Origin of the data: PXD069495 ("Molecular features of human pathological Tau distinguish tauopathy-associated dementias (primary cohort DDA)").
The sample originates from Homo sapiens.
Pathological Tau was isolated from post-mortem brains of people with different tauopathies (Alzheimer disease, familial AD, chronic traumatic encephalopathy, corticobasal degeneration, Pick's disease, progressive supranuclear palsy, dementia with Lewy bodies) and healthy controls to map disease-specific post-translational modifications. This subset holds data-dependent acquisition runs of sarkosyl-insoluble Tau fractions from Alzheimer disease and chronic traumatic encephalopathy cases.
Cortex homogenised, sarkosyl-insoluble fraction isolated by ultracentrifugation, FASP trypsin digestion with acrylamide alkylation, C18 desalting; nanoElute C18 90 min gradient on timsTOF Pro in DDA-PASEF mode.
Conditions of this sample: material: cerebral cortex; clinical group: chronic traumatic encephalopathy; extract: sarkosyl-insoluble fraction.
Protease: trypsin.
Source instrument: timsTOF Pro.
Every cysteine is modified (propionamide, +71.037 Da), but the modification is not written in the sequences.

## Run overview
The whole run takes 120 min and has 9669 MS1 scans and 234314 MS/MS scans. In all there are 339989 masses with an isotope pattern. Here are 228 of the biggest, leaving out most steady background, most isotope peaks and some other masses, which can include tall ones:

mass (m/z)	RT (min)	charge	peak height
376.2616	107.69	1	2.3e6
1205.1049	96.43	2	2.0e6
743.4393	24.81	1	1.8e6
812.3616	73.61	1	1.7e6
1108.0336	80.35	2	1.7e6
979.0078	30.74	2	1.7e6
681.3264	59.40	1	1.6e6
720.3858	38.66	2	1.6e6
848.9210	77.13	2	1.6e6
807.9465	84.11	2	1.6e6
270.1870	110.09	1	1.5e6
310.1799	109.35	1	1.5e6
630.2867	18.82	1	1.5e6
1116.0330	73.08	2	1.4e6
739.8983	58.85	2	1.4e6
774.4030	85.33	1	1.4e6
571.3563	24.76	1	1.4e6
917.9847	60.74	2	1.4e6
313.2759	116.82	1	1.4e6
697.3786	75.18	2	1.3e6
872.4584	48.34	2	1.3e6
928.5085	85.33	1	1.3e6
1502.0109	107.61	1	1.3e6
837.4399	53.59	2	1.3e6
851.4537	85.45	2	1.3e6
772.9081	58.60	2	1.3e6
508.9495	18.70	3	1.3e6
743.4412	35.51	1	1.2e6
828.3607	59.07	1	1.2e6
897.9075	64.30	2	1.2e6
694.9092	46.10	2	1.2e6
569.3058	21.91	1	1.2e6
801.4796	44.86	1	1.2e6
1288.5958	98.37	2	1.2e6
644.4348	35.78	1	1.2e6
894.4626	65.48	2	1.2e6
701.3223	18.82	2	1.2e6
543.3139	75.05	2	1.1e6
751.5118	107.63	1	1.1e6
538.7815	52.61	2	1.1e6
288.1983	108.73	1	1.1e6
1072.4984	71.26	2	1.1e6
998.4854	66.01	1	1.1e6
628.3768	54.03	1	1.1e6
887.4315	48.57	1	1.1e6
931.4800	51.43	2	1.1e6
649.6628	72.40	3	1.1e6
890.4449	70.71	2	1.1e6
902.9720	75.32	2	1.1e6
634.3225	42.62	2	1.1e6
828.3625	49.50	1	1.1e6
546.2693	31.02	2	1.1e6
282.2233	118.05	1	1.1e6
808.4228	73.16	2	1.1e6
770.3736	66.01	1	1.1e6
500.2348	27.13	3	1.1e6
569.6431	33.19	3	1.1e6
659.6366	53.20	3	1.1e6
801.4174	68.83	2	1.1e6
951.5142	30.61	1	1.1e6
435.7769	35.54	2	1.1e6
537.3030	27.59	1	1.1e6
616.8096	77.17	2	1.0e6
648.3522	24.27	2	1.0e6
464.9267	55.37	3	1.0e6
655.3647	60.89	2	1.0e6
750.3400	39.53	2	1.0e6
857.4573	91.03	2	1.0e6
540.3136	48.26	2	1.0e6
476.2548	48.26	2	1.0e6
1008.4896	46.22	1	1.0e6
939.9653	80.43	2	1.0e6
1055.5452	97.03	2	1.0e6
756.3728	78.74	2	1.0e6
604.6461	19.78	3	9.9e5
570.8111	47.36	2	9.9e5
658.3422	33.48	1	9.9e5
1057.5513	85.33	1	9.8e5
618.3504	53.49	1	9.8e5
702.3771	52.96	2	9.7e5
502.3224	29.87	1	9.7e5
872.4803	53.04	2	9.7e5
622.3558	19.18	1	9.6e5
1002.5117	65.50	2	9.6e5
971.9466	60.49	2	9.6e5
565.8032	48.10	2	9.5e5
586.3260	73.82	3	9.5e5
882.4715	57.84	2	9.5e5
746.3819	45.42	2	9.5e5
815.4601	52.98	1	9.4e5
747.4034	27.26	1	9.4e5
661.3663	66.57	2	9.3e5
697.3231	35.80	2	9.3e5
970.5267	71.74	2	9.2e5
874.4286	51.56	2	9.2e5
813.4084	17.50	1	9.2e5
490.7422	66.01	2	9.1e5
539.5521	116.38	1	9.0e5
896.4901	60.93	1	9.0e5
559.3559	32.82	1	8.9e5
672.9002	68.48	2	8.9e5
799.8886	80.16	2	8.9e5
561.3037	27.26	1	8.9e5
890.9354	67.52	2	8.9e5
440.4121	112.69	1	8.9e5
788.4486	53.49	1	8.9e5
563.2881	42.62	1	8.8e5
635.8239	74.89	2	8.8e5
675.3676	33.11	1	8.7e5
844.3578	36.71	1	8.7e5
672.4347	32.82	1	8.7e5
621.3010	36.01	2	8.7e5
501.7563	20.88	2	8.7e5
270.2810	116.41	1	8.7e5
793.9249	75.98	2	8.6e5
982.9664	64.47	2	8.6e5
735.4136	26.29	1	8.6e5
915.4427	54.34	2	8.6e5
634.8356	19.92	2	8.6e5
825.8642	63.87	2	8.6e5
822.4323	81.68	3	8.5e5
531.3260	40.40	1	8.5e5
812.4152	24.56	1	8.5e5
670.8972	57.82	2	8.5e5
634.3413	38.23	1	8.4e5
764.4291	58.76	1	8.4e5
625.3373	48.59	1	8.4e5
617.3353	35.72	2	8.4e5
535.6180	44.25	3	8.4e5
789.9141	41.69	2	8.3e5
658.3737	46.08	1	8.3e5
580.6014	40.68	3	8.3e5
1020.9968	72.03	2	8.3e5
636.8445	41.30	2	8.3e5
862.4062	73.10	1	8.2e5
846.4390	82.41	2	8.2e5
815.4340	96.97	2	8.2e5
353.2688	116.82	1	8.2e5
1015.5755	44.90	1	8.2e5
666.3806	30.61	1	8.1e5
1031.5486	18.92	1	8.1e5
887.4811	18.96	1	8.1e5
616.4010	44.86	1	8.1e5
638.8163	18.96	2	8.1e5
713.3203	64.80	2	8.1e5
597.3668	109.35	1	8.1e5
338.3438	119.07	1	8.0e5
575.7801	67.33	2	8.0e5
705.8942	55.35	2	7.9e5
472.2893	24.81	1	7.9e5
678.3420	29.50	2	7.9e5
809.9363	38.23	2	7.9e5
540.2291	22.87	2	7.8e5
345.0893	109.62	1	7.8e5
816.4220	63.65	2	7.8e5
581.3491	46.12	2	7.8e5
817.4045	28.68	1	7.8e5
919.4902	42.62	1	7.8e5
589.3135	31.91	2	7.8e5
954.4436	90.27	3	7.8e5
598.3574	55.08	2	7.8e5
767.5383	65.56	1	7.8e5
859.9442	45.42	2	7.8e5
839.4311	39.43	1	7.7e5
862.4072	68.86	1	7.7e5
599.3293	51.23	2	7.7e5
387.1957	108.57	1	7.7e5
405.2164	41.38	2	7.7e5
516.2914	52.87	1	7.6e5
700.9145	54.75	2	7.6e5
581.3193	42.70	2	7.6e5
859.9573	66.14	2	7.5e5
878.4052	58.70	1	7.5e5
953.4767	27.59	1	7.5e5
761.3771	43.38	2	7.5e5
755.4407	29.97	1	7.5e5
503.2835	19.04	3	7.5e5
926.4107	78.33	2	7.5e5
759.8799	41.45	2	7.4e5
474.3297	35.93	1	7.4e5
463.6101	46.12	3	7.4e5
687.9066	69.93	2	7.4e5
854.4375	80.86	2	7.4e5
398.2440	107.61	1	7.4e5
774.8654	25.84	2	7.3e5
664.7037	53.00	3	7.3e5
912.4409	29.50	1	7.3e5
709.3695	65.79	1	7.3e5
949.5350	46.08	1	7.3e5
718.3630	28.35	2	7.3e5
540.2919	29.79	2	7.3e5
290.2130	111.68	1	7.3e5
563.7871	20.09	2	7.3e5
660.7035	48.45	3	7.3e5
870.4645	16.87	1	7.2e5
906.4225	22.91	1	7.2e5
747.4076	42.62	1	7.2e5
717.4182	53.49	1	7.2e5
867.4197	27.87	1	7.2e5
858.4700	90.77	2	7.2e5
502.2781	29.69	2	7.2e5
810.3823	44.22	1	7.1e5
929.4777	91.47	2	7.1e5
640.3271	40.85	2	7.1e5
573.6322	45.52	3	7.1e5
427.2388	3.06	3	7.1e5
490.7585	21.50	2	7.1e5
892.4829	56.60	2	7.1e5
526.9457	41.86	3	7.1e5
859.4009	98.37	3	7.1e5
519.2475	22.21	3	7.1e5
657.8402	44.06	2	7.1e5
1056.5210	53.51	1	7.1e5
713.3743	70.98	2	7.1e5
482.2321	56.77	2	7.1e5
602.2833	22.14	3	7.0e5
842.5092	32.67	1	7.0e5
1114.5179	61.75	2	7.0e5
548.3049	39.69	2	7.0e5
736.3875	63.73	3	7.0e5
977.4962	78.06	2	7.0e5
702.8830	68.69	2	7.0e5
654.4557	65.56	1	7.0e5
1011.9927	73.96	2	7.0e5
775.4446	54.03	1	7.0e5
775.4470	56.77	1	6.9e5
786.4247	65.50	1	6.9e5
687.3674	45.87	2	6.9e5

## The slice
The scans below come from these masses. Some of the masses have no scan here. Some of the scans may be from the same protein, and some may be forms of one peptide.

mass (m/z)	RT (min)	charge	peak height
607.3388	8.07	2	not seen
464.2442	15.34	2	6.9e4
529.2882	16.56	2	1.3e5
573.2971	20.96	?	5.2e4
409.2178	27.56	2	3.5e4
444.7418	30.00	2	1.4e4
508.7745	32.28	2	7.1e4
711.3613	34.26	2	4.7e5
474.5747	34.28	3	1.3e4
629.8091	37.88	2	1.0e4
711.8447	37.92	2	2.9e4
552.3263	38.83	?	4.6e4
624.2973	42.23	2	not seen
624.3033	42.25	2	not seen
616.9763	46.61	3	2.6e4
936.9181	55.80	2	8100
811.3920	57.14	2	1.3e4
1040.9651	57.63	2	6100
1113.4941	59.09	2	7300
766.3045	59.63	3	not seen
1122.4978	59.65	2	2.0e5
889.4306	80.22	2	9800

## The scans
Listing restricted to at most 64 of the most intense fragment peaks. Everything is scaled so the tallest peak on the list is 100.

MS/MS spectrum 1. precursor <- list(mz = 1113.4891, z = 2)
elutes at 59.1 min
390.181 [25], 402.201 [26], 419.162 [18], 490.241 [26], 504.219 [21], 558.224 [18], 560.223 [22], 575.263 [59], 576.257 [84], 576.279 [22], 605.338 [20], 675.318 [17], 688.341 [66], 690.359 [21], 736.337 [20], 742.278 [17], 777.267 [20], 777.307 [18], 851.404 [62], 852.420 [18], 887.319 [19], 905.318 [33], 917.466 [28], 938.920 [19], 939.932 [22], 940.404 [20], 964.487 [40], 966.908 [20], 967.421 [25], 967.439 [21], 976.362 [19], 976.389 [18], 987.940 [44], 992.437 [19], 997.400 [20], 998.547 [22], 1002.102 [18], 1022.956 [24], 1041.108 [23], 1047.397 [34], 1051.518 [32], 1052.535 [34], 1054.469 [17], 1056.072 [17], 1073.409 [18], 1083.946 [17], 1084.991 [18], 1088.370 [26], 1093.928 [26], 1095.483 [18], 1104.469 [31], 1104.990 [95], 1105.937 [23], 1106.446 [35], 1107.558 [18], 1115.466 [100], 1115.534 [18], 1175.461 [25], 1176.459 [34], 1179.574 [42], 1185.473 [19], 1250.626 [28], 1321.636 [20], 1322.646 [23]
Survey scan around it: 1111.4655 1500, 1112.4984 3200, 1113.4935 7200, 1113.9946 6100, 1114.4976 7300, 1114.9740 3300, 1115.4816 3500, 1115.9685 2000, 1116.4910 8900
First choice: YEGS(-h2o)GEDGGAAAQSLYIANHAY, 0.30 / YEGSGED(-h2o)GGAAAQSLYIANHAY, 0.25 / YEGSGE(-h2o)DGGAAAQSLYIANHAY, 0.20 / YE(-h2o)GSGEDGGAAAQSLYIANHAY, 0.10
The peaks do not settle the modification site.
Fragment assignments for the first candidate:
y_3+: 390.181
b_4+: 419.162
y_4+: 504.219
y_5-NH3+: 558.224
y_5+: 575.263
y_6+: 688.341
b_8+: 777.267
y_7+: 851.404
b_10-H2O+: 887.319
b_10+: 905.318
y_19++: 938.920
y_8+: 964.487
y_20++: 967.439
b_11+: 976.362
b_21++: 1022.956
b_12+: 1047.397
y_9+: 1051.518
precursor-H2O++: 1104.469
precursor-NH3++: 1104.990
b_13+: 1175.461
b_13+ M+1: 1176.459
y_10+: 1179.574
y_11+: 1250.626
y_12+: 1321.636
y_12+ M+1: 1322.646

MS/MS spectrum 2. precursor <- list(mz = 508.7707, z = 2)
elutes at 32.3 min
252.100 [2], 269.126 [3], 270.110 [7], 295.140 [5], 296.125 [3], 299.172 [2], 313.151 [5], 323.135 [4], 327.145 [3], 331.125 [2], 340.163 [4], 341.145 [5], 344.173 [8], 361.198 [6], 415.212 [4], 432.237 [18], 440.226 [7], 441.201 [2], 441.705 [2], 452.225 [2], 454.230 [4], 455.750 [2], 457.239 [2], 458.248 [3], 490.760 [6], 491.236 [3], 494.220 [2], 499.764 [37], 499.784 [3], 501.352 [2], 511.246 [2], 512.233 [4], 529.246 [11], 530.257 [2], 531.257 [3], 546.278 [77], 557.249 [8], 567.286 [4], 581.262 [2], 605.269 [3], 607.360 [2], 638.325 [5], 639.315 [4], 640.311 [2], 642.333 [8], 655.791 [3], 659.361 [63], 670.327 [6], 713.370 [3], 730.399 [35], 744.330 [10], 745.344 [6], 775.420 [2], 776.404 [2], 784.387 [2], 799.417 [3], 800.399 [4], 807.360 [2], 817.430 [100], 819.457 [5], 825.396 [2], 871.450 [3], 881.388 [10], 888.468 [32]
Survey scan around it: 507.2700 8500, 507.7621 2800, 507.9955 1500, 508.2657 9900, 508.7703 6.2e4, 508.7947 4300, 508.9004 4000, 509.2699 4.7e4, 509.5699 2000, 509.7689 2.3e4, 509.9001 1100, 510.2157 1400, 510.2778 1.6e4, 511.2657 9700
First choice: QASALNAWR, 0.99
Fragment assignments:
b_3-H2O+: 269.126
b_3-NH3+: 270.110
internal-ALN: 299.172
b_4-H2O+: 340.163
b_4-NH3+: 341.145
y_2-NH3+: 344.173
y_2+: 361.198
y_3-NH3+: 415.212
y_3+: 432.237
b_5-NH3+: 454.230
precursor-H2O++: 499.764
y_4-NH3+: 529.246
y_4+: 546.278
b_6-H2O+: 567.286
b_7-H2O+: 638.325
b_7-NH3+: 639.315
y_5-NH3+: 642.333
y_5+: 659.361
y_6-NH3+: 713.370
y_6+: 730.399
y_7-H2O+: 799.417
y_7-NH3+: 800.399
y_7+: 817.430
b_8-NH3+: 825.396
y_8-NH3+: 871.450
y_8+: 888.468

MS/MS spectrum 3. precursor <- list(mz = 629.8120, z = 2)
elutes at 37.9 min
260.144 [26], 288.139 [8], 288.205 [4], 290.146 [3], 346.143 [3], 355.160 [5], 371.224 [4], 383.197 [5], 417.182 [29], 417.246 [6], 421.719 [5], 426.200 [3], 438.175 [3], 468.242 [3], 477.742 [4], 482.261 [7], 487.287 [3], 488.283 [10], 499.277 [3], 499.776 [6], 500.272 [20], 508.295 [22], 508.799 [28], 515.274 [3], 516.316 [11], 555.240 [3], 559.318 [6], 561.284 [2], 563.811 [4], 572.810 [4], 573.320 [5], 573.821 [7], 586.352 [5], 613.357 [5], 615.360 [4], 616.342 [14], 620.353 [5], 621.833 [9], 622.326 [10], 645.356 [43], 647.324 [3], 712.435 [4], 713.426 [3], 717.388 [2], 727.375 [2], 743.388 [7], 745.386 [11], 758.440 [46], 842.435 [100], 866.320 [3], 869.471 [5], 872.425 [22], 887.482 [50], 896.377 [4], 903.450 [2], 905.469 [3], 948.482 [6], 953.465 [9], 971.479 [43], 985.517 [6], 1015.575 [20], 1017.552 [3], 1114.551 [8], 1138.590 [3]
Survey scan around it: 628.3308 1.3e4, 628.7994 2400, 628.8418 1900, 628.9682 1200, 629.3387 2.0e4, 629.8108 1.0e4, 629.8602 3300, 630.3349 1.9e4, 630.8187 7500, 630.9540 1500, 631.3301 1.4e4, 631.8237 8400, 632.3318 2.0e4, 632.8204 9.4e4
First choice: CLEPEGAAELR, 0.99
Fragment assignments:
a_2+: 260.144
b_2+: 288.139
y_2+: 288.205
internal-PEGA: 355.160
b_3+: 417.182
y_3+: 417.246
y_8++: 421.719
internal-PEGAA: 426.200
y_4+: 488.283
internal-PEGAAE: 555.240
y_5+: 559.318
y_6+: 616.342
y_7-H2O+: 727.375
y_7+: 745.386
y_8+: 842.435
y_9-H2O+: 953.465
y_9+: 971.479
Probably co-isolated: LEKEIEVLER (2+, m/z 629.36): b_4+ 500.272, y_4+ 516.316, b_5+ 613.357, y_5+ 645.356, y_6+ 758.440, y_7+ 887.482, y_8+ 1015.575

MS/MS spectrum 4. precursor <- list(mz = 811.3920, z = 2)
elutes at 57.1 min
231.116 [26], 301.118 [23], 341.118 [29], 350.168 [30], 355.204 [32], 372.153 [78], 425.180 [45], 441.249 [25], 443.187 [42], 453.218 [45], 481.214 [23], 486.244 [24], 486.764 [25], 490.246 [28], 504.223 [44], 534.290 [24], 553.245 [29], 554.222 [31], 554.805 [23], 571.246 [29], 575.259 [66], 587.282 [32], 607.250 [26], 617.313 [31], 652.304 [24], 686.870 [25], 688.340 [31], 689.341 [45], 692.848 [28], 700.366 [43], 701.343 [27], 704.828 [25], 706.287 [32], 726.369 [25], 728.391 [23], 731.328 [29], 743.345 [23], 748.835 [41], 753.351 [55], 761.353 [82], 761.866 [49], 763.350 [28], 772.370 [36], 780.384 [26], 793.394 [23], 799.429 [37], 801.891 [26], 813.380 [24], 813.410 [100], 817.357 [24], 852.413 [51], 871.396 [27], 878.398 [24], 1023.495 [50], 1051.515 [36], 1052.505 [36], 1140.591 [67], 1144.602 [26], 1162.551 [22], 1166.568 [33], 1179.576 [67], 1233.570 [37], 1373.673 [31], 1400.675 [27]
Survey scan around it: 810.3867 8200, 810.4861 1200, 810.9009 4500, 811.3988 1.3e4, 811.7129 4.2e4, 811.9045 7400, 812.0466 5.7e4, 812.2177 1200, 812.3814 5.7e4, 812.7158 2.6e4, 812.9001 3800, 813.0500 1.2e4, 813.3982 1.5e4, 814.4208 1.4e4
First choice: DGGAAAQSLYIANHAY, 0.90
Fragment assignments:
b_4+: 301.118
b_5+: 372.153
b_6-H2O+: 425.180
b_6+: 443.187
y_4+: 504.223
b_7-H2O+: 553.245
b_7-NH3+: 554.222
b_7+: 571.246
y_5+: 575.259
y_6+: 688.340
b_9-H2O+: 753.351
y_9+: 1051.515
y_10-NH3+: 1162.551
y_10+: 1179.576
y_11-NH3+: 1233.570

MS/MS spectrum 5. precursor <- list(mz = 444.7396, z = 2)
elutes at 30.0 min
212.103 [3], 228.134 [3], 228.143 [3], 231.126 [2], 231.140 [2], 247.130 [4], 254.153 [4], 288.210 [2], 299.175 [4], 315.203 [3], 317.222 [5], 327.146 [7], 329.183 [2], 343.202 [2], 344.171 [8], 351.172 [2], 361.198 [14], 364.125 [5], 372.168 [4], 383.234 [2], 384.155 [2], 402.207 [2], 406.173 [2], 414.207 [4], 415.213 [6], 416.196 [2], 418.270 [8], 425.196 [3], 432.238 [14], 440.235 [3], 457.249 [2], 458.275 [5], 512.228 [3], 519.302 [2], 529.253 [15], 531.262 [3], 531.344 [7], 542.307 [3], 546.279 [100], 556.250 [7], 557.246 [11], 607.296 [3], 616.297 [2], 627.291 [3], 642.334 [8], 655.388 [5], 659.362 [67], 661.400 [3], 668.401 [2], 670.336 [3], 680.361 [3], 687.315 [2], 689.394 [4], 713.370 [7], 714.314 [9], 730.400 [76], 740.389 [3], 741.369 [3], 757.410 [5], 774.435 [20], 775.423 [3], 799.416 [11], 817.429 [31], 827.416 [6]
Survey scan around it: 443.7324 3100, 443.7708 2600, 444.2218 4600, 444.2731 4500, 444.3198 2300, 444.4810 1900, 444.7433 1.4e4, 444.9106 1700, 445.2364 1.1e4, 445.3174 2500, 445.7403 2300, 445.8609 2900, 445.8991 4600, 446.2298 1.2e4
Against scan 2, this peptide measures about 128.06 Da lighter. Recurring here: scan 2's y_2+, y_3+, y_4+, y_5+, y_6+ and y_7+.
First choice: ASALNAWR, 0.99
Fragment assignments:
b_3-H2O+: 212.103
internal-LN: 228.134
a_4+: 315.203
b_4+: 343.202
y_2-NH3+: 344.171
y_2+: 361.198
internal-NAW: 372.168
y_3-NH3+: 415.213
y_3+: 432.238
b_5+: 457.249
y_4-NH3+: 529.253
y_4+: 546.279
y_5-NH3+: 642.334
y_5+: 659.362
y_6-NH3+: 713.370
y_6+: 730.400
y_7-H2O+: 799.416
y_7+: 817.429

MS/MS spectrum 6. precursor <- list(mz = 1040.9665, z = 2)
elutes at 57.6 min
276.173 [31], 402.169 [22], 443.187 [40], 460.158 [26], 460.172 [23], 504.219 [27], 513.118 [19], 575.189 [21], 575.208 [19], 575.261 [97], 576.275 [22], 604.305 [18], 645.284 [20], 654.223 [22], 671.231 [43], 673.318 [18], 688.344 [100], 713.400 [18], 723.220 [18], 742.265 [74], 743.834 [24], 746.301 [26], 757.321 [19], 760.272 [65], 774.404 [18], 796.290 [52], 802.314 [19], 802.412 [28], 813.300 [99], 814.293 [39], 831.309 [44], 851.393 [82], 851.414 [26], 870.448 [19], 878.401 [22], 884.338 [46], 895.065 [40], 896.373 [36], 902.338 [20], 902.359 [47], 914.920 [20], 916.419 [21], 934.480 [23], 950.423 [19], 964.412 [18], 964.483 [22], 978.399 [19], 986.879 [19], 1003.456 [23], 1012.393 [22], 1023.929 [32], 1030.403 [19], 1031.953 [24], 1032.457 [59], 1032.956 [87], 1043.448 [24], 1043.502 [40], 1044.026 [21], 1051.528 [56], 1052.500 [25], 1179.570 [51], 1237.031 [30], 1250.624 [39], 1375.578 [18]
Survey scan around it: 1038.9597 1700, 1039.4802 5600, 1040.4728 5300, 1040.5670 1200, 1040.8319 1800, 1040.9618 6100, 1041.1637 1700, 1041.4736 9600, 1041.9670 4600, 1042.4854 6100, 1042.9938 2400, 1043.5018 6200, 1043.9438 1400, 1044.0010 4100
Against scan 4, the neutral mass is about 459.15 Da heavier. The peaks in common include scan 4's y_4+, y_5+, y_6+, y_9+ and y_10+. Shifted by that mass: scan 4's b_4+ to 760.272 (b_9+ here), b_5+ to 831.309 (b_10+ here), b_6+ to 902.338 (b_11+ here), b_7+ to 1030.403 (b_12+ here).
First choice: EGSGEDGGAAAQSLYIANHAY, 0.99
Fragment assignments:
b_5+: 460.172
y_4+: 504.219
b_6+: 575.189
y_5+: 575.261
b_8-H2O+: 671.231
y_6+: 688.344
b_9-H2O+: 742.265
b_9+: 760.272
b_10-H2O+: 813.300
b_10+: 831.309
y_7+: 851.414
b_11-H2O+: 884.338
b_11+: 902.338
b_19++: 914.920
b_20++: 950.423
y_8+: 964.483
b_12-H2O+: 1012.393
b_12+: 1030.403
precursor-H2O++: 1031.953
precursor-NH3++: 1032.457
precursor-NH3++ M+1: 1032.956
y_9+: 1051.528
y_10+: 1179.570
y_11+: 1250.624
b_15-H2O+: 1375.578

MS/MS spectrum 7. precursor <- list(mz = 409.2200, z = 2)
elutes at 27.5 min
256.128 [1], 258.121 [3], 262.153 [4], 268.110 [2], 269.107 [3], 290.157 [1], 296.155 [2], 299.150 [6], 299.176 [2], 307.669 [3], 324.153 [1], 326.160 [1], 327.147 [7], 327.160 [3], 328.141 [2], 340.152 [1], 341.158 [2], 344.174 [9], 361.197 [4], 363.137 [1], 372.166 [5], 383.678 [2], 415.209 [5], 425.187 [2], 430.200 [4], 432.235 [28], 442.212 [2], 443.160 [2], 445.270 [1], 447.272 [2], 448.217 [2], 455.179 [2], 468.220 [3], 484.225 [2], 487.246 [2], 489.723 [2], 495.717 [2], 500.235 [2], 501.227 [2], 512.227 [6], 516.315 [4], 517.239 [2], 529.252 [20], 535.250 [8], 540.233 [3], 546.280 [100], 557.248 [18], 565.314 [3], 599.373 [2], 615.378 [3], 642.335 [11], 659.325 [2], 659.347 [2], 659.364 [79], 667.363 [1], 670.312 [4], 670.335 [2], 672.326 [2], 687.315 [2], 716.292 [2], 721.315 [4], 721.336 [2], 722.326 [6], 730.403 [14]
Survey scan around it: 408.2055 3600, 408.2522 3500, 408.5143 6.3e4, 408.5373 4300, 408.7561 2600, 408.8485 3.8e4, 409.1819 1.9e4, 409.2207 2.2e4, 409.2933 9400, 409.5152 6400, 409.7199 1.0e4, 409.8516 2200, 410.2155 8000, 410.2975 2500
Compared with scan 5, this peptide measures about 71.04 Da lighter. Shared peaks include that scan's y_2+, y_3+, y_4+, y_5+ and y_6+.
First choice: SALNAWR, 0.99
Fragment assignments:
y_2-NH3+: 344.174
y_2+: 361.197
internal-NAW: 372.166
y_3-NH3+: 415.209
y_3+: 432.235
y_4-NH3+: 529.252
y_4+: 546.280
y_5-NH3+: 642.335
y_5+: 659.364
y_6+: 730.403

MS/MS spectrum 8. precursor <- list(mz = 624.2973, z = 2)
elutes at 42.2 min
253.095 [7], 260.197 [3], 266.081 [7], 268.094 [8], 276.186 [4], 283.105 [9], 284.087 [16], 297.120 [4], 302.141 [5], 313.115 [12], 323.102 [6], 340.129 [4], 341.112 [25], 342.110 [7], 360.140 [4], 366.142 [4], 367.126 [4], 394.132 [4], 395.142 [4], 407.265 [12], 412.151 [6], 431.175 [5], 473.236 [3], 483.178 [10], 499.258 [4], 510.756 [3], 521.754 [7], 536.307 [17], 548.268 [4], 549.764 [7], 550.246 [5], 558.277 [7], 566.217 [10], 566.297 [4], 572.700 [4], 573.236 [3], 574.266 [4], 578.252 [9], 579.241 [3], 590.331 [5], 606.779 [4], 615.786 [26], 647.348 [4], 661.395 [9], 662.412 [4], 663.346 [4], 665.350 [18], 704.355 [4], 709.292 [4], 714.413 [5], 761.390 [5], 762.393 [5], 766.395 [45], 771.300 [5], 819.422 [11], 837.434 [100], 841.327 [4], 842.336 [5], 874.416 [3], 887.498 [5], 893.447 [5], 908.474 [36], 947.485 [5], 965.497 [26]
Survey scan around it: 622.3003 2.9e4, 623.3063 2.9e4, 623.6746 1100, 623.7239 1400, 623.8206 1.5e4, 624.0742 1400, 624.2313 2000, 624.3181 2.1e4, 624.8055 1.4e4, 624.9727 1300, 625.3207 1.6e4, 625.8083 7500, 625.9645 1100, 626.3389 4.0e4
First choice: D(-h2o)NAGAATEEFIK, 0.85
Fragment assignments:
y_2+: 260.197
b_3-NH3+: 266.081
b_3+: 283.105
b_4-NH3+: 323.102
b_4+: 340.129
internal-TEE: 360.140
b_5-NH3+: 394.132
y_3+: 407.265
internal-ATEE: 431.175
y_4+: 536.307
b_7-NH3+: 566.217
precursor-NH3++: 615.786
y_5+: 665.350
y_6+: 766.395
y_7-H2O+: 819.422
y_7+: 837.434
b_9+: 841.327
y_8+: 908.474
y_9-H2O+: 947.485
y_9+: 965.497

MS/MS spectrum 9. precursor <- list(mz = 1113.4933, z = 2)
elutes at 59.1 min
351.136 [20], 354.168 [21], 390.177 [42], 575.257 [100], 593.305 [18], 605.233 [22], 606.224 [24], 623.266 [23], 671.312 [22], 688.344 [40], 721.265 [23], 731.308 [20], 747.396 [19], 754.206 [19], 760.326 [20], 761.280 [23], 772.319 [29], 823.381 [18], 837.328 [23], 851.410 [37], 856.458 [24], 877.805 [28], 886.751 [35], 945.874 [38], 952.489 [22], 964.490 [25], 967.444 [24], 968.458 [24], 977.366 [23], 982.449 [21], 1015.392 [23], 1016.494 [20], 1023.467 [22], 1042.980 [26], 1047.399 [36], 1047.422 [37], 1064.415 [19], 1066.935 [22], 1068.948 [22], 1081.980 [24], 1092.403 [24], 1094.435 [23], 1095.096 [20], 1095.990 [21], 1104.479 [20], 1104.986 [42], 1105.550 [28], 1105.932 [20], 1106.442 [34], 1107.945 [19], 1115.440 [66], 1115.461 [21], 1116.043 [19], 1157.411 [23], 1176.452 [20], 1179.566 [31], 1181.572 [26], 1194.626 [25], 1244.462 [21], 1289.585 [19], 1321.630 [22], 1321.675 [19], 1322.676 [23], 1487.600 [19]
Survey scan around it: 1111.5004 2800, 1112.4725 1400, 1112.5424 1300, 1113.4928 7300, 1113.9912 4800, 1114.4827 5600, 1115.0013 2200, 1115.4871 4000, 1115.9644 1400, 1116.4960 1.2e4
First choice: YEGS(-h2o)GEDGGAAAQSLYIANHAY, 0.10 / YEGSGED(-h2o)GGAAAQSLYIANHAY, 0.10 / YEGSGE(-h2o)DGGAAAQSLYIANHAY, 0.10 / YE(-h2o)GSGEDGGAAAQSLYIANHAY, 0.05
The peaks do not settle the modification site.
Fragment assignments for the first candidate:
y_3+: 390.177
y_5+: 575.257
y_6-NH3+: 671.312
y_6+: 688.344
y_7+: 851.410
y_8+: 964.490
y_20++: 967.444
b_12+: 1047.399
precursor-H2O++: 1104.479
precursor-NH3++: 1104.986
y_10+: 1179.566
b_14-H2O+: 1244.462
y_12+: 1321.675
y_12+ M+1: 1322.676

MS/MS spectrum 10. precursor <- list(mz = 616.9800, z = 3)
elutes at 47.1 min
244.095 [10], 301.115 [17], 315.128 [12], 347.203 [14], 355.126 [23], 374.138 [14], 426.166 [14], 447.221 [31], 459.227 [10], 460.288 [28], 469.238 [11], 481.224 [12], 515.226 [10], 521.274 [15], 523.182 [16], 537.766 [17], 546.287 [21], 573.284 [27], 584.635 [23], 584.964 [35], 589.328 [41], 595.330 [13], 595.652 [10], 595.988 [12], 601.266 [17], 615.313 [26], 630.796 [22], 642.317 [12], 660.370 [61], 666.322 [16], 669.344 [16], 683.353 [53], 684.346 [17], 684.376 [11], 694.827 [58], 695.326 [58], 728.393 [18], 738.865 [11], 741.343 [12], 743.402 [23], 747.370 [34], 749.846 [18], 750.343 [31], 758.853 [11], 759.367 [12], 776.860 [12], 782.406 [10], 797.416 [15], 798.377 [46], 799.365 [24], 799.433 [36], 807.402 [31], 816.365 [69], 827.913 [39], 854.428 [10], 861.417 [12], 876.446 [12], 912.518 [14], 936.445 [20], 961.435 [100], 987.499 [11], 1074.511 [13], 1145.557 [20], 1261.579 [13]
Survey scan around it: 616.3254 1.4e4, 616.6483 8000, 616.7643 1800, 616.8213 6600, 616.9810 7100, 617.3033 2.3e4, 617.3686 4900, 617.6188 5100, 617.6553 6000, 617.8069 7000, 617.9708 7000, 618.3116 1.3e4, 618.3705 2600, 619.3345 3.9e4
First choice: KTQEQLALEM(ox)AELTAR with an M+1 precursor, 0.80
Fragment assignments:
y_3+: 347.203
y_4+: 460.288
b_4-H2O+: 469.238
b_9++: 521.274
y_5+: 589.328
b_5+: 615.313
y_6+: 660.370
b_12++: 694.827
b_12++ M+1: 695.326
b_6+: 728.393
y_7-CH4SO+: 743.402
b_7-NH3+: 782.406
b_7+: 799.433
y_7+: 807.402
b_8+: 912.518
y_8+: 936.445

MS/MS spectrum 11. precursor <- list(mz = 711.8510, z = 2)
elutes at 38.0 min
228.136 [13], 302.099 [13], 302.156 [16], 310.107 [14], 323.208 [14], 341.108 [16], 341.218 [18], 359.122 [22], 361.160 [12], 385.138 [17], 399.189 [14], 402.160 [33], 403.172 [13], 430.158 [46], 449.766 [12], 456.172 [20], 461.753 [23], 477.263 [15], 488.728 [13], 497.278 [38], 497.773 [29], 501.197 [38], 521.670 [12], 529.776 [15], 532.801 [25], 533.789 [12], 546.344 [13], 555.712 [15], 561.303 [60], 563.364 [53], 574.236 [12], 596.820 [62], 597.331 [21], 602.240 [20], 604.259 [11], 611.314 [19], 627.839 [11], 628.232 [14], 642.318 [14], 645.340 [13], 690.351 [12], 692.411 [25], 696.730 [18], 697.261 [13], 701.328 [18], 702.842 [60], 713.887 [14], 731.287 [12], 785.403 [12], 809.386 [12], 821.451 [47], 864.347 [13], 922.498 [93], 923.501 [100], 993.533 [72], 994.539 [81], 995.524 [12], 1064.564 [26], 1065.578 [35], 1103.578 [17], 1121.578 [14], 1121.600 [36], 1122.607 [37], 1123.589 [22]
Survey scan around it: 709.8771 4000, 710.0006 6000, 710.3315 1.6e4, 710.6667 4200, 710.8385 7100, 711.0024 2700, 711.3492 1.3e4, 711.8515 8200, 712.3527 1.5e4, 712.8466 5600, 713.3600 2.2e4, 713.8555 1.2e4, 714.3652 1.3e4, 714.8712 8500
First choice: DN(deam)AGAATEEFIKR, 0.98
Fragment assignments:
b_3+: 302.099
b_4-H2O+: 341.108
b_4+: 359.122
a_5+: 402.160
b_5+: 430.158
y_7++: 461.753
y_8++: 497.278
b_6+: 501.197
y_4-NH3+: 546.344
y_10++: 561.303
y_4+: 563.364
y_11++: 596.820
b_7+: 602.240
y_12-H2O++: 645.340
y_5+: 692.411
precursor-H2O++: 702.842
b_8+: 731.287
y_6+: 821.451
y_7+: 922.498
y_7+ M+1: 923.501
y_8+: 993.533
y_8+ M+1: 994.539
y_9+: 1064.564
y_10-H2O+: 1103.578
y_10+: 1121.600
y_10+ M+1: 1122.607

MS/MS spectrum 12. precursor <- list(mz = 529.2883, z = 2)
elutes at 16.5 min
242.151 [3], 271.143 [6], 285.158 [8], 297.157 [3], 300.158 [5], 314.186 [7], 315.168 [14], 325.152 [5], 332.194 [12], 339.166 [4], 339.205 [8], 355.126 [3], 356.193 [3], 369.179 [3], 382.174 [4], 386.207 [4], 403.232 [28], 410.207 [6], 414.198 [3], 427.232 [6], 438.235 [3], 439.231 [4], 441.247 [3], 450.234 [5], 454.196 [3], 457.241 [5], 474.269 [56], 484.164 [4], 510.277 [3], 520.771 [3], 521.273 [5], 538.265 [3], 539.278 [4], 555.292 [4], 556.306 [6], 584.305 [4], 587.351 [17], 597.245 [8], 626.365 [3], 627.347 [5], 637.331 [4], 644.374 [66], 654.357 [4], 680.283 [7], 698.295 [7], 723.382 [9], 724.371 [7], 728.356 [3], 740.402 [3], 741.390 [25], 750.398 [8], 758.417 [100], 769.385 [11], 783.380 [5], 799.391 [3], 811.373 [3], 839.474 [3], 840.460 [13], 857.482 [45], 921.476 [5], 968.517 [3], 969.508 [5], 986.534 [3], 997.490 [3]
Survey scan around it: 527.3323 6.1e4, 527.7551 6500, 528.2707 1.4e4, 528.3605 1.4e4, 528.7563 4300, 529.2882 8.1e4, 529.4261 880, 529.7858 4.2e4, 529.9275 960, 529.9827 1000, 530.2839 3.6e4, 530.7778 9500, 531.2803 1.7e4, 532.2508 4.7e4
First choice: AEVNGLAAQGK, 0.99
Fragment assignments:
internal-GLA: 242.151
internal-VNG: 271.143
internal-NGL: 285.158
b_3+: 300.158
y_3-H2O+: 314.186
y_3-NH3+: 315.168
y_3+: 332.194
internal-NGLA: 356.193
y_4-NH3+: 386.207
y_4+: 403.232
b_4+: 414.198
b_5-NH3+: 454.196
y_5-NH3+: 457.241
y_5+: 474.269
precursor-NH3++: 520.771
a_6+: 556.306
b_6+: 584.305
y_6+: 587.351
y_7-NH3+: 627.347
b_7-H2O+: 637.331
y_7+: 644.374
y_8-NH3+: 741.390
y_8+: 758.417
y_9-NH3+: 840.460
y_9+: 857.482
y_10-H2O+: 968.517
y_10-NH3+: 969.508
y_10+: 986.534

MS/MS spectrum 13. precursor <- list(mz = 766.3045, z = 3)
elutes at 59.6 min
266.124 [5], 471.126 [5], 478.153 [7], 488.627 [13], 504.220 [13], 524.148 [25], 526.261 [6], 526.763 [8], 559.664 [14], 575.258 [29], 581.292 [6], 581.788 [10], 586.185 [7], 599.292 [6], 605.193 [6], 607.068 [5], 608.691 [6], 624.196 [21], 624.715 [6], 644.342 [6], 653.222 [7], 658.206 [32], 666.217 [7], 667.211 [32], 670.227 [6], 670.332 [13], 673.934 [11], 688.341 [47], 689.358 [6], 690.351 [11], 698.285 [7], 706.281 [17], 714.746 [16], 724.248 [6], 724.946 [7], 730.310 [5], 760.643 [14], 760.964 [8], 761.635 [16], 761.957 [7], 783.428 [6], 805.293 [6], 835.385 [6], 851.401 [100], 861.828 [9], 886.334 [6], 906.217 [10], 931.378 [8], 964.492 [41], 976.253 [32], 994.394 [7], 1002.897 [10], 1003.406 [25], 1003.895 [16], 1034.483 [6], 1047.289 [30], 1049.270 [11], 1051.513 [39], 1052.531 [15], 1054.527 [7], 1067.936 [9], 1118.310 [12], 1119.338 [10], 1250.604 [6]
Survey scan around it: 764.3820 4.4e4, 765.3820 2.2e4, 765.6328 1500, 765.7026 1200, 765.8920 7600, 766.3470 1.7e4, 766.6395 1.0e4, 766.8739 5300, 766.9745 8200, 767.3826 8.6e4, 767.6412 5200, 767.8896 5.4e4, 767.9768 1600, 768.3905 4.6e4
First choice: YEGSGEDGGAAAQSLYIANHAY, carrying an iron(III) ion in place of three protons (+52.911 Da) at an undetermined site, 0.40
Fragment assignments:
y_4+: 504.220
y_9++: 526.261
y_5+: 575.258
y_10-H2O++: 581.292
y_10-NH3++: 581.788
y_6+: 688.341
precursor-NH3+++: 760.643
y_7+: 851.401
y_8+: 964.492
b_10+: 976.253
y_20-NH3++: 994.394
y_20++: 1002.897
y_9-NH3+: 1034.483
b_11+: 1047.289
y_9+: 1051.513
b_12+: 1118.310
y_11+: 1250.604

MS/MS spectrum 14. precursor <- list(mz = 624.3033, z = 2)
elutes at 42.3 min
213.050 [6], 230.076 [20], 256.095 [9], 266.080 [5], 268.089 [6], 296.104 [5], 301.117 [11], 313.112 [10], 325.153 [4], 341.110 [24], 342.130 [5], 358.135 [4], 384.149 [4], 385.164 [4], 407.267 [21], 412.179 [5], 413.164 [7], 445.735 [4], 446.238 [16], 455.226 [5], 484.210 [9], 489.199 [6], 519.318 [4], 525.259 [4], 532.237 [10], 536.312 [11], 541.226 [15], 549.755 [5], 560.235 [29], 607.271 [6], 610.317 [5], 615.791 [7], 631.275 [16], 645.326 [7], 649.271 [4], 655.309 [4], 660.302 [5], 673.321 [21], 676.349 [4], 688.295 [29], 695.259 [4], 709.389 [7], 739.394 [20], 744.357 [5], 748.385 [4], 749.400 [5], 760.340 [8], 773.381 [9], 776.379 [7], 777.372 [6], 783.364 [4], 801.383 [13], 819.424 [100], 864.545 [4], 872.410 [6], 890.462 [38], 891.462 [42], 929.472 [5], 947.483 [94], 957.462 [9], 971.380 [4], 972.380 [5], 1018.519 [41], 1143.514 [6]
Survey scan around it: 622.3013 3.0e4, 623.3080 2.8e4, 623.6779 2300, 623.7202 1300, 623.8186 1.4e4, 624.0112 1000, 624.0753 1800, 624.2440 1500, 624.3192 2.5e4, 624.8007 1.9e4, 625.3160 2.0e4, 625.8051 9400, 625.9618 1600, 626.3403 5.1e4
First choice: DNAGAAT(-h2o)EEFIK, 0.55 / DNAGAATE(-h2o)EFIK, 0.30
The peaks do not settle the modification site.
Fragment assignments for the first candidate:
b_2-NH3+: 213.050
b_2+: 230.076
b_3+: 301.117
b_4-NH3+: 341.110
internal-T(-h2o)EE: 342.130
b_4+: 358.135
y_3+: 407.267
internal-AT(-h2o)EE: 413.164
y_8++: 445.735
internal-T(-h2o)EEF: 489.199
y_4+: 536.312
precursor-NH3++: 615.791
b_8-NH3+: 695.259
y_6+: 748.385
y_7+: 819.424
y_8+: 890.462
y_8+ M+1: 891.462
y_9-H2O+: 929.472
y_9+: 947.483
b_10-NH3+: 971.380
b_10-NH3+ M+1: 972.380
y_10+: 1018.519

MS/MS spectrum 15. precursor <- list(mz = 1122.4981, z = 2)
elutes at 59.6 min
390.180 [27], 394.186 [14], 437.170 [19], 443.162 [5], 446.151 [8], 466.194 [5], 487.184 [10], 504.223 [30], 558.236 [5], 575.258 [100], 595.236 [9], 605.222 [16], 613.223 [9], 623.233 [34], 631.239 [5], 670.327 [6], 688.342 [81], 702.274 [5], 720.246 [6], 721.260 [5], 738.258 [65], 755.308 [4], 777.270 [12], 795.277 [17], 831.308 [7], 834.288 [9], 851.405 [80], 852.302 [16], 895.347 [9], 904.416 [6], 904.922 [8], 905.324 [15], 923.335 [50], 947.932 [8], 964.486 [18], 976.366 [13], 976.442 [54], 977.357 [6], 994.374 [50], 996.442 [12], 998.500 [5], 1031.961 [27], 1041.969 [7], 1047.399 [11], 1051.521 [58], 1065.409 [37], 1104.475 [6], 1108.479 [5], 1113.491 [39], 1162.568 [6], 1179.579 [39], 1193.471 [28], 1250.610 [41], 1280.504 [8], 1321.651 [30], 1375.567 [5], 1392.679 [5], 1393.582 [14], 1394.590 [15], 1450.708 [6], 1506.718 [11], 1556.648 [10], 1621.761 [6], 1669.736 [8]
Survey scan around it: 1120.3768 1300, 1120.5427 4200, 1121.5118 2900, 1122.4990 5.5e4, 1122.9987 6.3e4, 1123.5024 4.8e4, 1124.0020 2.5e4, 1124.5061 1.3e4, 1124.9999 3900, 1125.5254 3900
Against scan 6, the neutral mass is about 163.06 Da heavier. The peaks in common include scan 6's y_4+, y_5+, y_6+, y_7+, y_8+, y_9+, y_10+ and y_11+. Moved by the same mass: scan 6's b_5+ to 623.233 (b_6+ here), b_6+ to 738.258 (b_7+ here), b_9+ to 923.335 (b_10+ here), b_10+ to 994.374 (b_11+ here), b_11+ to 1065.409 (b_12+ here).
First choice: YEGSGEDGGAAAQSLYIANHAY, 0.99
Fragment assignments:
y_3+: 390.180
internal-ANHA: 394.186
b_4+: 437.170
y_4+: 504.223
y_5-NH3+: 558.236
y_5+: 575.258
a_6+: 595.236
b_6-H2O+: 605.222
b_6+: 623.233
y_6+: 688.342
b_7-H2O+: 720.246
b_7+: 738.258
b_8-H2O+: 777.270
b_8+: 795.277
b_9-H2O+: 834.288
y_7+: 851.405
b_9+: 852.302
a_10+: 895.347
y_18++: 904.416
y_18++ M+1: 904.922
b_10-H2O+: 905.324
b_10+: 923.335
y_19++: 947.932
y_8+: 964.486
b_11-H2O+: 976.366
y_20++: 976.442
b_11+: 994.374
b_20++: 996.442
b_21++: 1031.961
b_12-H2O+: 1047.399
y_9+: 1051.521
b_12+: 1065.409
precursor-H2O++: 1113.491
y_10+: 1179.579
b_13+: 1193.471
y_11+: 1250.610
b_14+: 1280.504
y_12+: 1321.651
b_15-H2O+: 1375.567
y_13+: 1392.679
b_15+: 1393.582
b_15+ M+1: 1394.590
b_16+: 1556.648
y_16+: 1621.761
b_17+: 1669.736

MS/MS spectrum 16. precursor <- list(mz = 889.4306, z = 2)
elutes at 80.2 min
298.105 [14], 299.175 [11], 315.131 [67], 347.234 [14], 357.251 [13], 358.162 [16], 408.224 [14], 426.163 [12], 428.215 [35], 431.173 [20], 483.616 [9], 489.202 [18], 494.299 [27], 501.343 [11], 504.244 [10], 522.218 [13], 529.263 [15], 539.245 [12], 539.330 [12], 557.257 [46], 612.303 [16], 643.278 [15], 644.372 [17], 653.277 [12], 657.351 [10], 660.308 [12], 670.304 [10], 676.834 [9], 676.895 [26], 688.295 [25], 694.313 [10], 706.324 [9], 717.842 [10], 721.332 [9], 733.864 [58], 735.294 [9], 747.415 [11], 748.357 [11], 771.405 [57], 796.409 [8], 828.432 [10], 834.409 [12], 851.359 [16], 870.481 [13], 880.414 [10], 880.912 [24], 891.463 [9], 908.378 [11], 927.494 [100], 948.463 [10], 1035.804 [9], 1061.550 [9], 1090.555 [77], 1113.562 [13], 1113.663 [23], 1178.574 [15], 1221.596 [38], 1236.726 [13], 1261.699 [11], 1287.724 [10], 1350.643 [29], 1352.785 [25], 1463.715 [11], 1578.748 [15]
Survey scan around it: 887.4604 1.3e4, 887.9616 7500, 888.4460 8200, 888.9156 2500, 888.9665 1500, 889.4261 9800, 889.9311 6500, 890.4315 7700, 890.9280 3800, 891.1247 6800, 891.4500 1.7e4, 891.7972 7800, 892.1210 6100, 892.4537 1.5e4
First choice: AQDLEMYGVNYFSIK, 0.99
Fragment assignments:
b_3-NH3+: 298.105
b_3+: 315.131
y_3+: 347.234
internal-DLE: 358.162
b_4+: 428.215
internal-DLEM: 489.202
y_4+: 494.299
a_5+: 529.263
b_5-H2O+: 539.245
b_5+: 557.257
b_6+: 688.295
y_6+: 771.405
b_7+: 851.359
y_7+: 870.481
precursor-H2O++: 880.414
precursor-NH3++: 880.912
b_8+: 908.378
y_8+: 927.494
y_9+: 1090.555
y_10+: 1221.596
y_11+: 1350.643
y_12+: 1463.715
y_13+: 1578.748

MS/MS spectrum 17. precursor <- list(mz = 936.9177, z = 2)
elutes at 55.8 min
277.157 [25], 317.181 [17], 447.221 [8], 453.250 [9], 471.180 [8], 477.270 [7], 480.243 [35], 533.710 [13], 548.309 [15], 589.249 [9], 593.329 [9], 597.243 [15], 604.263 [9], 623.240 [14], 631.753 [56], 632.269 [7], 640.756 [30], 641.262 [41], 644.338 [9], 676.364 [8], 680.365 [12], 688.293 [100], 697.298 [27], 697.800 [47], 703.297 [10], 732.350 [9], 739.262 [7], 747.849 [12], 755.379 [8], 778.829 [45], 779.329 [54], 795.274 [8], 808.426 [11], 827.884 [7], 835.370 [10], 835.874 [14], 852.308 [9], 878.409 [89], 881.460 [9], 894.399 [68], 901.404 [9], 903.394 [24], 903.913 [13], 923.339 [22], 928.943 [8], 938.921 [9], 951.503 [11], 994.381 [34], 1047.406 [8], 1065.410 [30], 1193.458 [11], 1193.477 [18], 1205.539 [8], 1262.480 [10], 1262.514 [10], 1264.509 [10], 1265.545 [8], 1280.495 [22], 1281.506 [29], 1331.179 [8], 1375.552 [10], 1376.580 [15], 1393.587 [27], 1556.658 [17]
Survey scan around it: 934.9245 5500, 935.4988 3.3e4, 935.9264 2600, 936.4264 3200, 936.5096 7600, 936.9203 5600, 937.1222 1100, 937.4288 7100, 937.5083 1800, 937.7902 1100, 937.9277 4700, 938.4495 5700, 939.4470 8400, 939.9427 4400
Compared with scan 15, this peptide measures about 371.16 Da lighter. Recurring here: that scan's b_9+, b_10+, b_11+, b_12+, b_13+, b_14+, b_15+ and b_16+. Moved by the same mass: scan 15's y_6+ to 317.181 (y_3+ here), y_7+ to 480.243 (y_4+ here), y_8+ to 593.329 (y_5+ here), y_9+ to 680.365 (y_6+ here), y_10+ to 808.426 (y_7+ here).
First choice: YEGSGEDGGAAAQSLYIAN, 0.99
Fragment assignments:
y_3+: 317.181
internal-SLYI: 477.270
y_4+: 480.243
y_5+: 593.329
b_6+: 623.240
y_6+: 680.365
b_8+: 795.274
y_7+: 808.426
b_9+: 852.308
b_10+: 923.339
b_11+: 994.381
b_12-H2O+: 1047.406
b_12+: 1065.410
b_13+: 1193.477
b_14-H2O+: 1262.480
b_14+: 1280.495
b_14+ M+1: 1281.506
b_15-H2O+: 1375.552
b_15-NH3+: 1376.580
b_15+: 1393.587
b_16+: 1556.658

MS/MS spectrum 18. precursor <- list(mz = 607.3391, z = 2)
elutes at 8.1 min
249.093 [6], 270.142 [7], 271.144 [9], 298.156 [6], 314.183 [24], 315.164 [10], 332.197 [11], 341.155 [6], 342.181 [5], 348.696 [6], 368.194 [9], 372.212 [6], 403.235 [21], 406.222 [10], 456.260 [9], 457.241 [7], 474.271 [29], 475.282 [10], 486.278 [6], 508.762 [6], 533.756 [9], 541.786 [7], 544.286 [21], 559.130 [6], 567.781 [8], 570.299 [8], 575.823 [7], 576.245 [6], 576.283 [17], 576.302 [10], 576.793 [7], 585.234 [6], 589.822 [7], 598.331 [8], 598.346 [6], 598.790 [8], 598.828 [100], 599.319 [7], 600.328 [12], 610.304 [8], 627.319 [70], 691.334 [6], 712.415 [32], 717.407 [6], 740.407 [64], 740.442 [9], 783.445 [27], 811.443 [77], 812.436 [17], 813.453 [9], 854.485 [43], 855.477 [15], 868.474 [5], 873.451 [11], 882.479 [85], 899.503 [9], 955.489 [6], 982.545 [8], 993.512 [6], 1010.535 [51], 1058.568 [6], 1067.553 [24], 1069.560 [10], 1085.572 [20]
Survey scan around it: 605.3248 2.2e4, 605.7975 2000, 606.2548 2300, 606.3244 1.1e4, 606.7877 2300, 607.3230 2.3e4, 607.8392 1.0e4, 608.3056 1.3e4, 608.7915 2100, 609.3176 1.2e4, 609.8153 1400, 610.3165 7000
Against scan 12, the neutral mass is about 156.10 Da heavier. The peaks in common include that scan's y_3+, y_4+ and y_5+. Shifted by that mass: that scan's b_3+ to 456.260 (b_4+ here), b_4+ to 570.299 (b_5+ here), b_6+ to 740.407 (b_7+ here).
First choice: RAEVNGLAAQGK, 0.99
Fragment assignments:
y_7-NH3++: 314.183
y_3-NH3+: 315.164
y_3+: 332.197
y_4+: 403.235
b_8++: 406.222
b_4+: 456.260
y_5-NH3+: 457.241
y_5+: 474.271
b_5+: 570.299
precursor-H2O++: 598.331
precursor-NH3++: 598.828
b_6-NH3+: 610.304
b_6+: 627.319
a_7+: 712.415
b_7+: 740.407
a_8+: 783.445
b_8+: 811.443
a_9+: 854.485
b_9+: 882.479
a_10+: 982.545
b_10-NH3+: 993.512
b_10+: 1010.535
b_11+: 1067.553

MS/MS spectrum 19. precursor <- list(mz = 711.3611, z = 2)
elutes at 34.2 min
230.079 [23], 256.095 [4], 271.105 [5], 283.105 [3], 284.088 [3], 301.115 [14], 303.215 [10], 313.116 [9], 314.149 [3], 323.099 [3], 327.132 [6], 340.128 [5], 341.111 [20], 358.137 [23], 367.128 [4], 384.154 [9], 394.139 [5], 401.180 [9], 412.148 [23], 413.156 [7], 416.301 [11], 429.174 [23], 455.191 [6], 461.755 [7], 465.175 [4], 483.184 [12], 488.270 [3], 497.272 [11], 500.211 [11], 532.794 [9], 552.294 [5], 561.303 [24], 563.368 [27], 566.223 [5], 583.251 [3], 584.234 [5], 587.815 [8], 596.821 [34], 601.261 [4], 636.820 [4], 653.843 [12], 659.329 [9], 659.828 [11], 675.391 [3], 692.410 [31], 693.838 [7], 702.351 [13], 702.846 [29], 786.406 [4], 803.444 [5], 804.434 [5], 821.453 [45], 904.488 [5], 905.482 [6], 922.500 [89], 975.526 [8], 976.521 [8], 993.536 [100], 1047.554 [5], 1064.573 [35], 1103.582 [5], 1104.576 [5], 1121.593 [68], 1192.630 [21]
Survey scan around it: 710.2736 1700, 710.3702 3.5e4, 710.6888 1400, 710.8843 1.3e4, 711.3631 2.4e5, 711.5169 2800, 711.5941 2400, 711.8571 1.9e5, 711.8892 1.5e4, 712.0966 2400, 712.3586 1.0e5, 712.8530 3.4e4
Against scan 11, the neutral mass is about 0.98 Da lighter. The peaks in common include that scan's y_7+, y_7++, y_8+, y_8++, y_9+, y_10+, y_10++ and y_11++. Moved by the same mass: scan 11's b_3+ to 301.115, b_4+ to 358.137, b_5+ to 429.174, b_6+ to 500.211, b_7+ to 601.261.
First choice: DNAGAATEEFIKR, 0.99
Fragment assignments:
b_2+: 230.079
b_3-H2O+: 283.105
b_3-NH3+: 284.088
b_3+: 301.115
y_2+: 303.215
internal-NAGA: 314.149
b_4-H2O+: 340.128
b_4-NH3+: 341.111
b_4+: 358.137
a_5+: 401.180
b_5-NH3+: 412.148
y_3+: 416.301
b_5+: 429.174
y_7++: 461.755
b_6-NH3+: 483.184
y_8-H2O++: 488.270
y_8++: 497.272
b_6+: 500.211
y_9++: 532.794
y_10-H2O++: 552.294
y_10++: 561.303
y_4+: 563.368
b_7-H2O+: 583.251
b_7-NH3+: 584.234
y_11-H2O++: 587.815
y_11++: 596.821
b_7+: 601.261
y_12++: 653.843
y_5-NH3+: 675.391
y_5+: 692.410
precursor-H2O++: 702.351
precursor-NH3++: 702.846
y_6-H2O+: 803.444
y_6-NH3+: 804.434
y_6+: 821.453
y_7-H2O+: 904.488
y_7-NH3+: 905.482
y_7+: 922.500
y_8-H2O+: 975.526
y_8-NH3+: 976.521
y_8+: 993.536
y_9-NH3+: 1047.554
y_9+: 1064.573
y_10-H2O+: 1103.582
y_10-NH3+: 1104.576
y_10+: 1121.593
y_11+: 1192.630

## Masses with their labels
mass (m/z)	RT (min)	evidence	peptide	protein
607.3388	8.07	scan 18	RAEVNGLAAQGK	ALDOC
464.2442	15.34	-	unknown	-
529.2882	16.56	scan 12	AEVNGLAAQGK	ALDOC
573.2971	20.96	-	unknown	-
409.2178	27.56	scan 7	SALNAWR	ALDOC
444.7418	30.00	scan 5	ASALNAWR	ALDOC
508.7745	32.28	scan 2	QASALNAWR	ALDOC
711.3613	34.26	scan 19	DNAGAATEEFIKR	ALDOC
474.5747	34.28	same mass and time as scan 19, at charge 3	DNAGAATEEFIKR	ALDOC
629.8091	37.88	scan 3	CLEPEGAAELR	RNPEP
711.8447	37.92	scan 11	DN(deam)AGAATEEFIKR	ALDOC
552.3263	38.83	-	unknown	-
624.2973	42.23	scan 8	D(-h2o)NAGAATEEFIK	ALDOC
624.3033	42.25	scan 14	DNAGAAT(-h2o)EEFIK (site uncertain)	ALDOC
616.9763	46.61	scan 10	KTQEQLALEM(ox)AELTAR with an M+1 precursor (uncertain)	MSN, if the peptide is right
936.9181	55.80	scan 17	YEGSGEDGGAAAQSLYIAN	ALDOC
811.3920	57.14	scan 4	DGGAAAQSLYIANHAY	ALDOC
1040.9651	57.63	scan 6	EGSGEDGGAAAQSLYIANHAY	ALDOC
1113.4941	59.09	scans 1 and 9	YEGS(-h2o)GEDGGAAAQSLYIANHAY (site uncertain)	ALDOC
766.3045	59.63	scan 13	YEGSGEDGGAAAQSLYIANHAY with an iron(III) ion in place of three protons (+52.911 Da); the site is not settled (only a guess)	ALDOC, if the peptide is right
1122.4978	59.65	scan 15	YEGSGEDGGAAAQSLYIANHAY	ALDOC
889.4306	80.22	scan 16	AQDLEMYGVNYFSIK	MSN

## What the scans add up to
- Scans 1, 2, 4, 5, 6, 7, 8, 11, 12, 14, 15, 17, 18 and 19: 11 peptides of Fructose-bisphosphate aldolase C (ALDOC, P09972). These scans cover residues 307-315 and 319-364 of its 364 residues. Scans 9 and 13 may belong here too.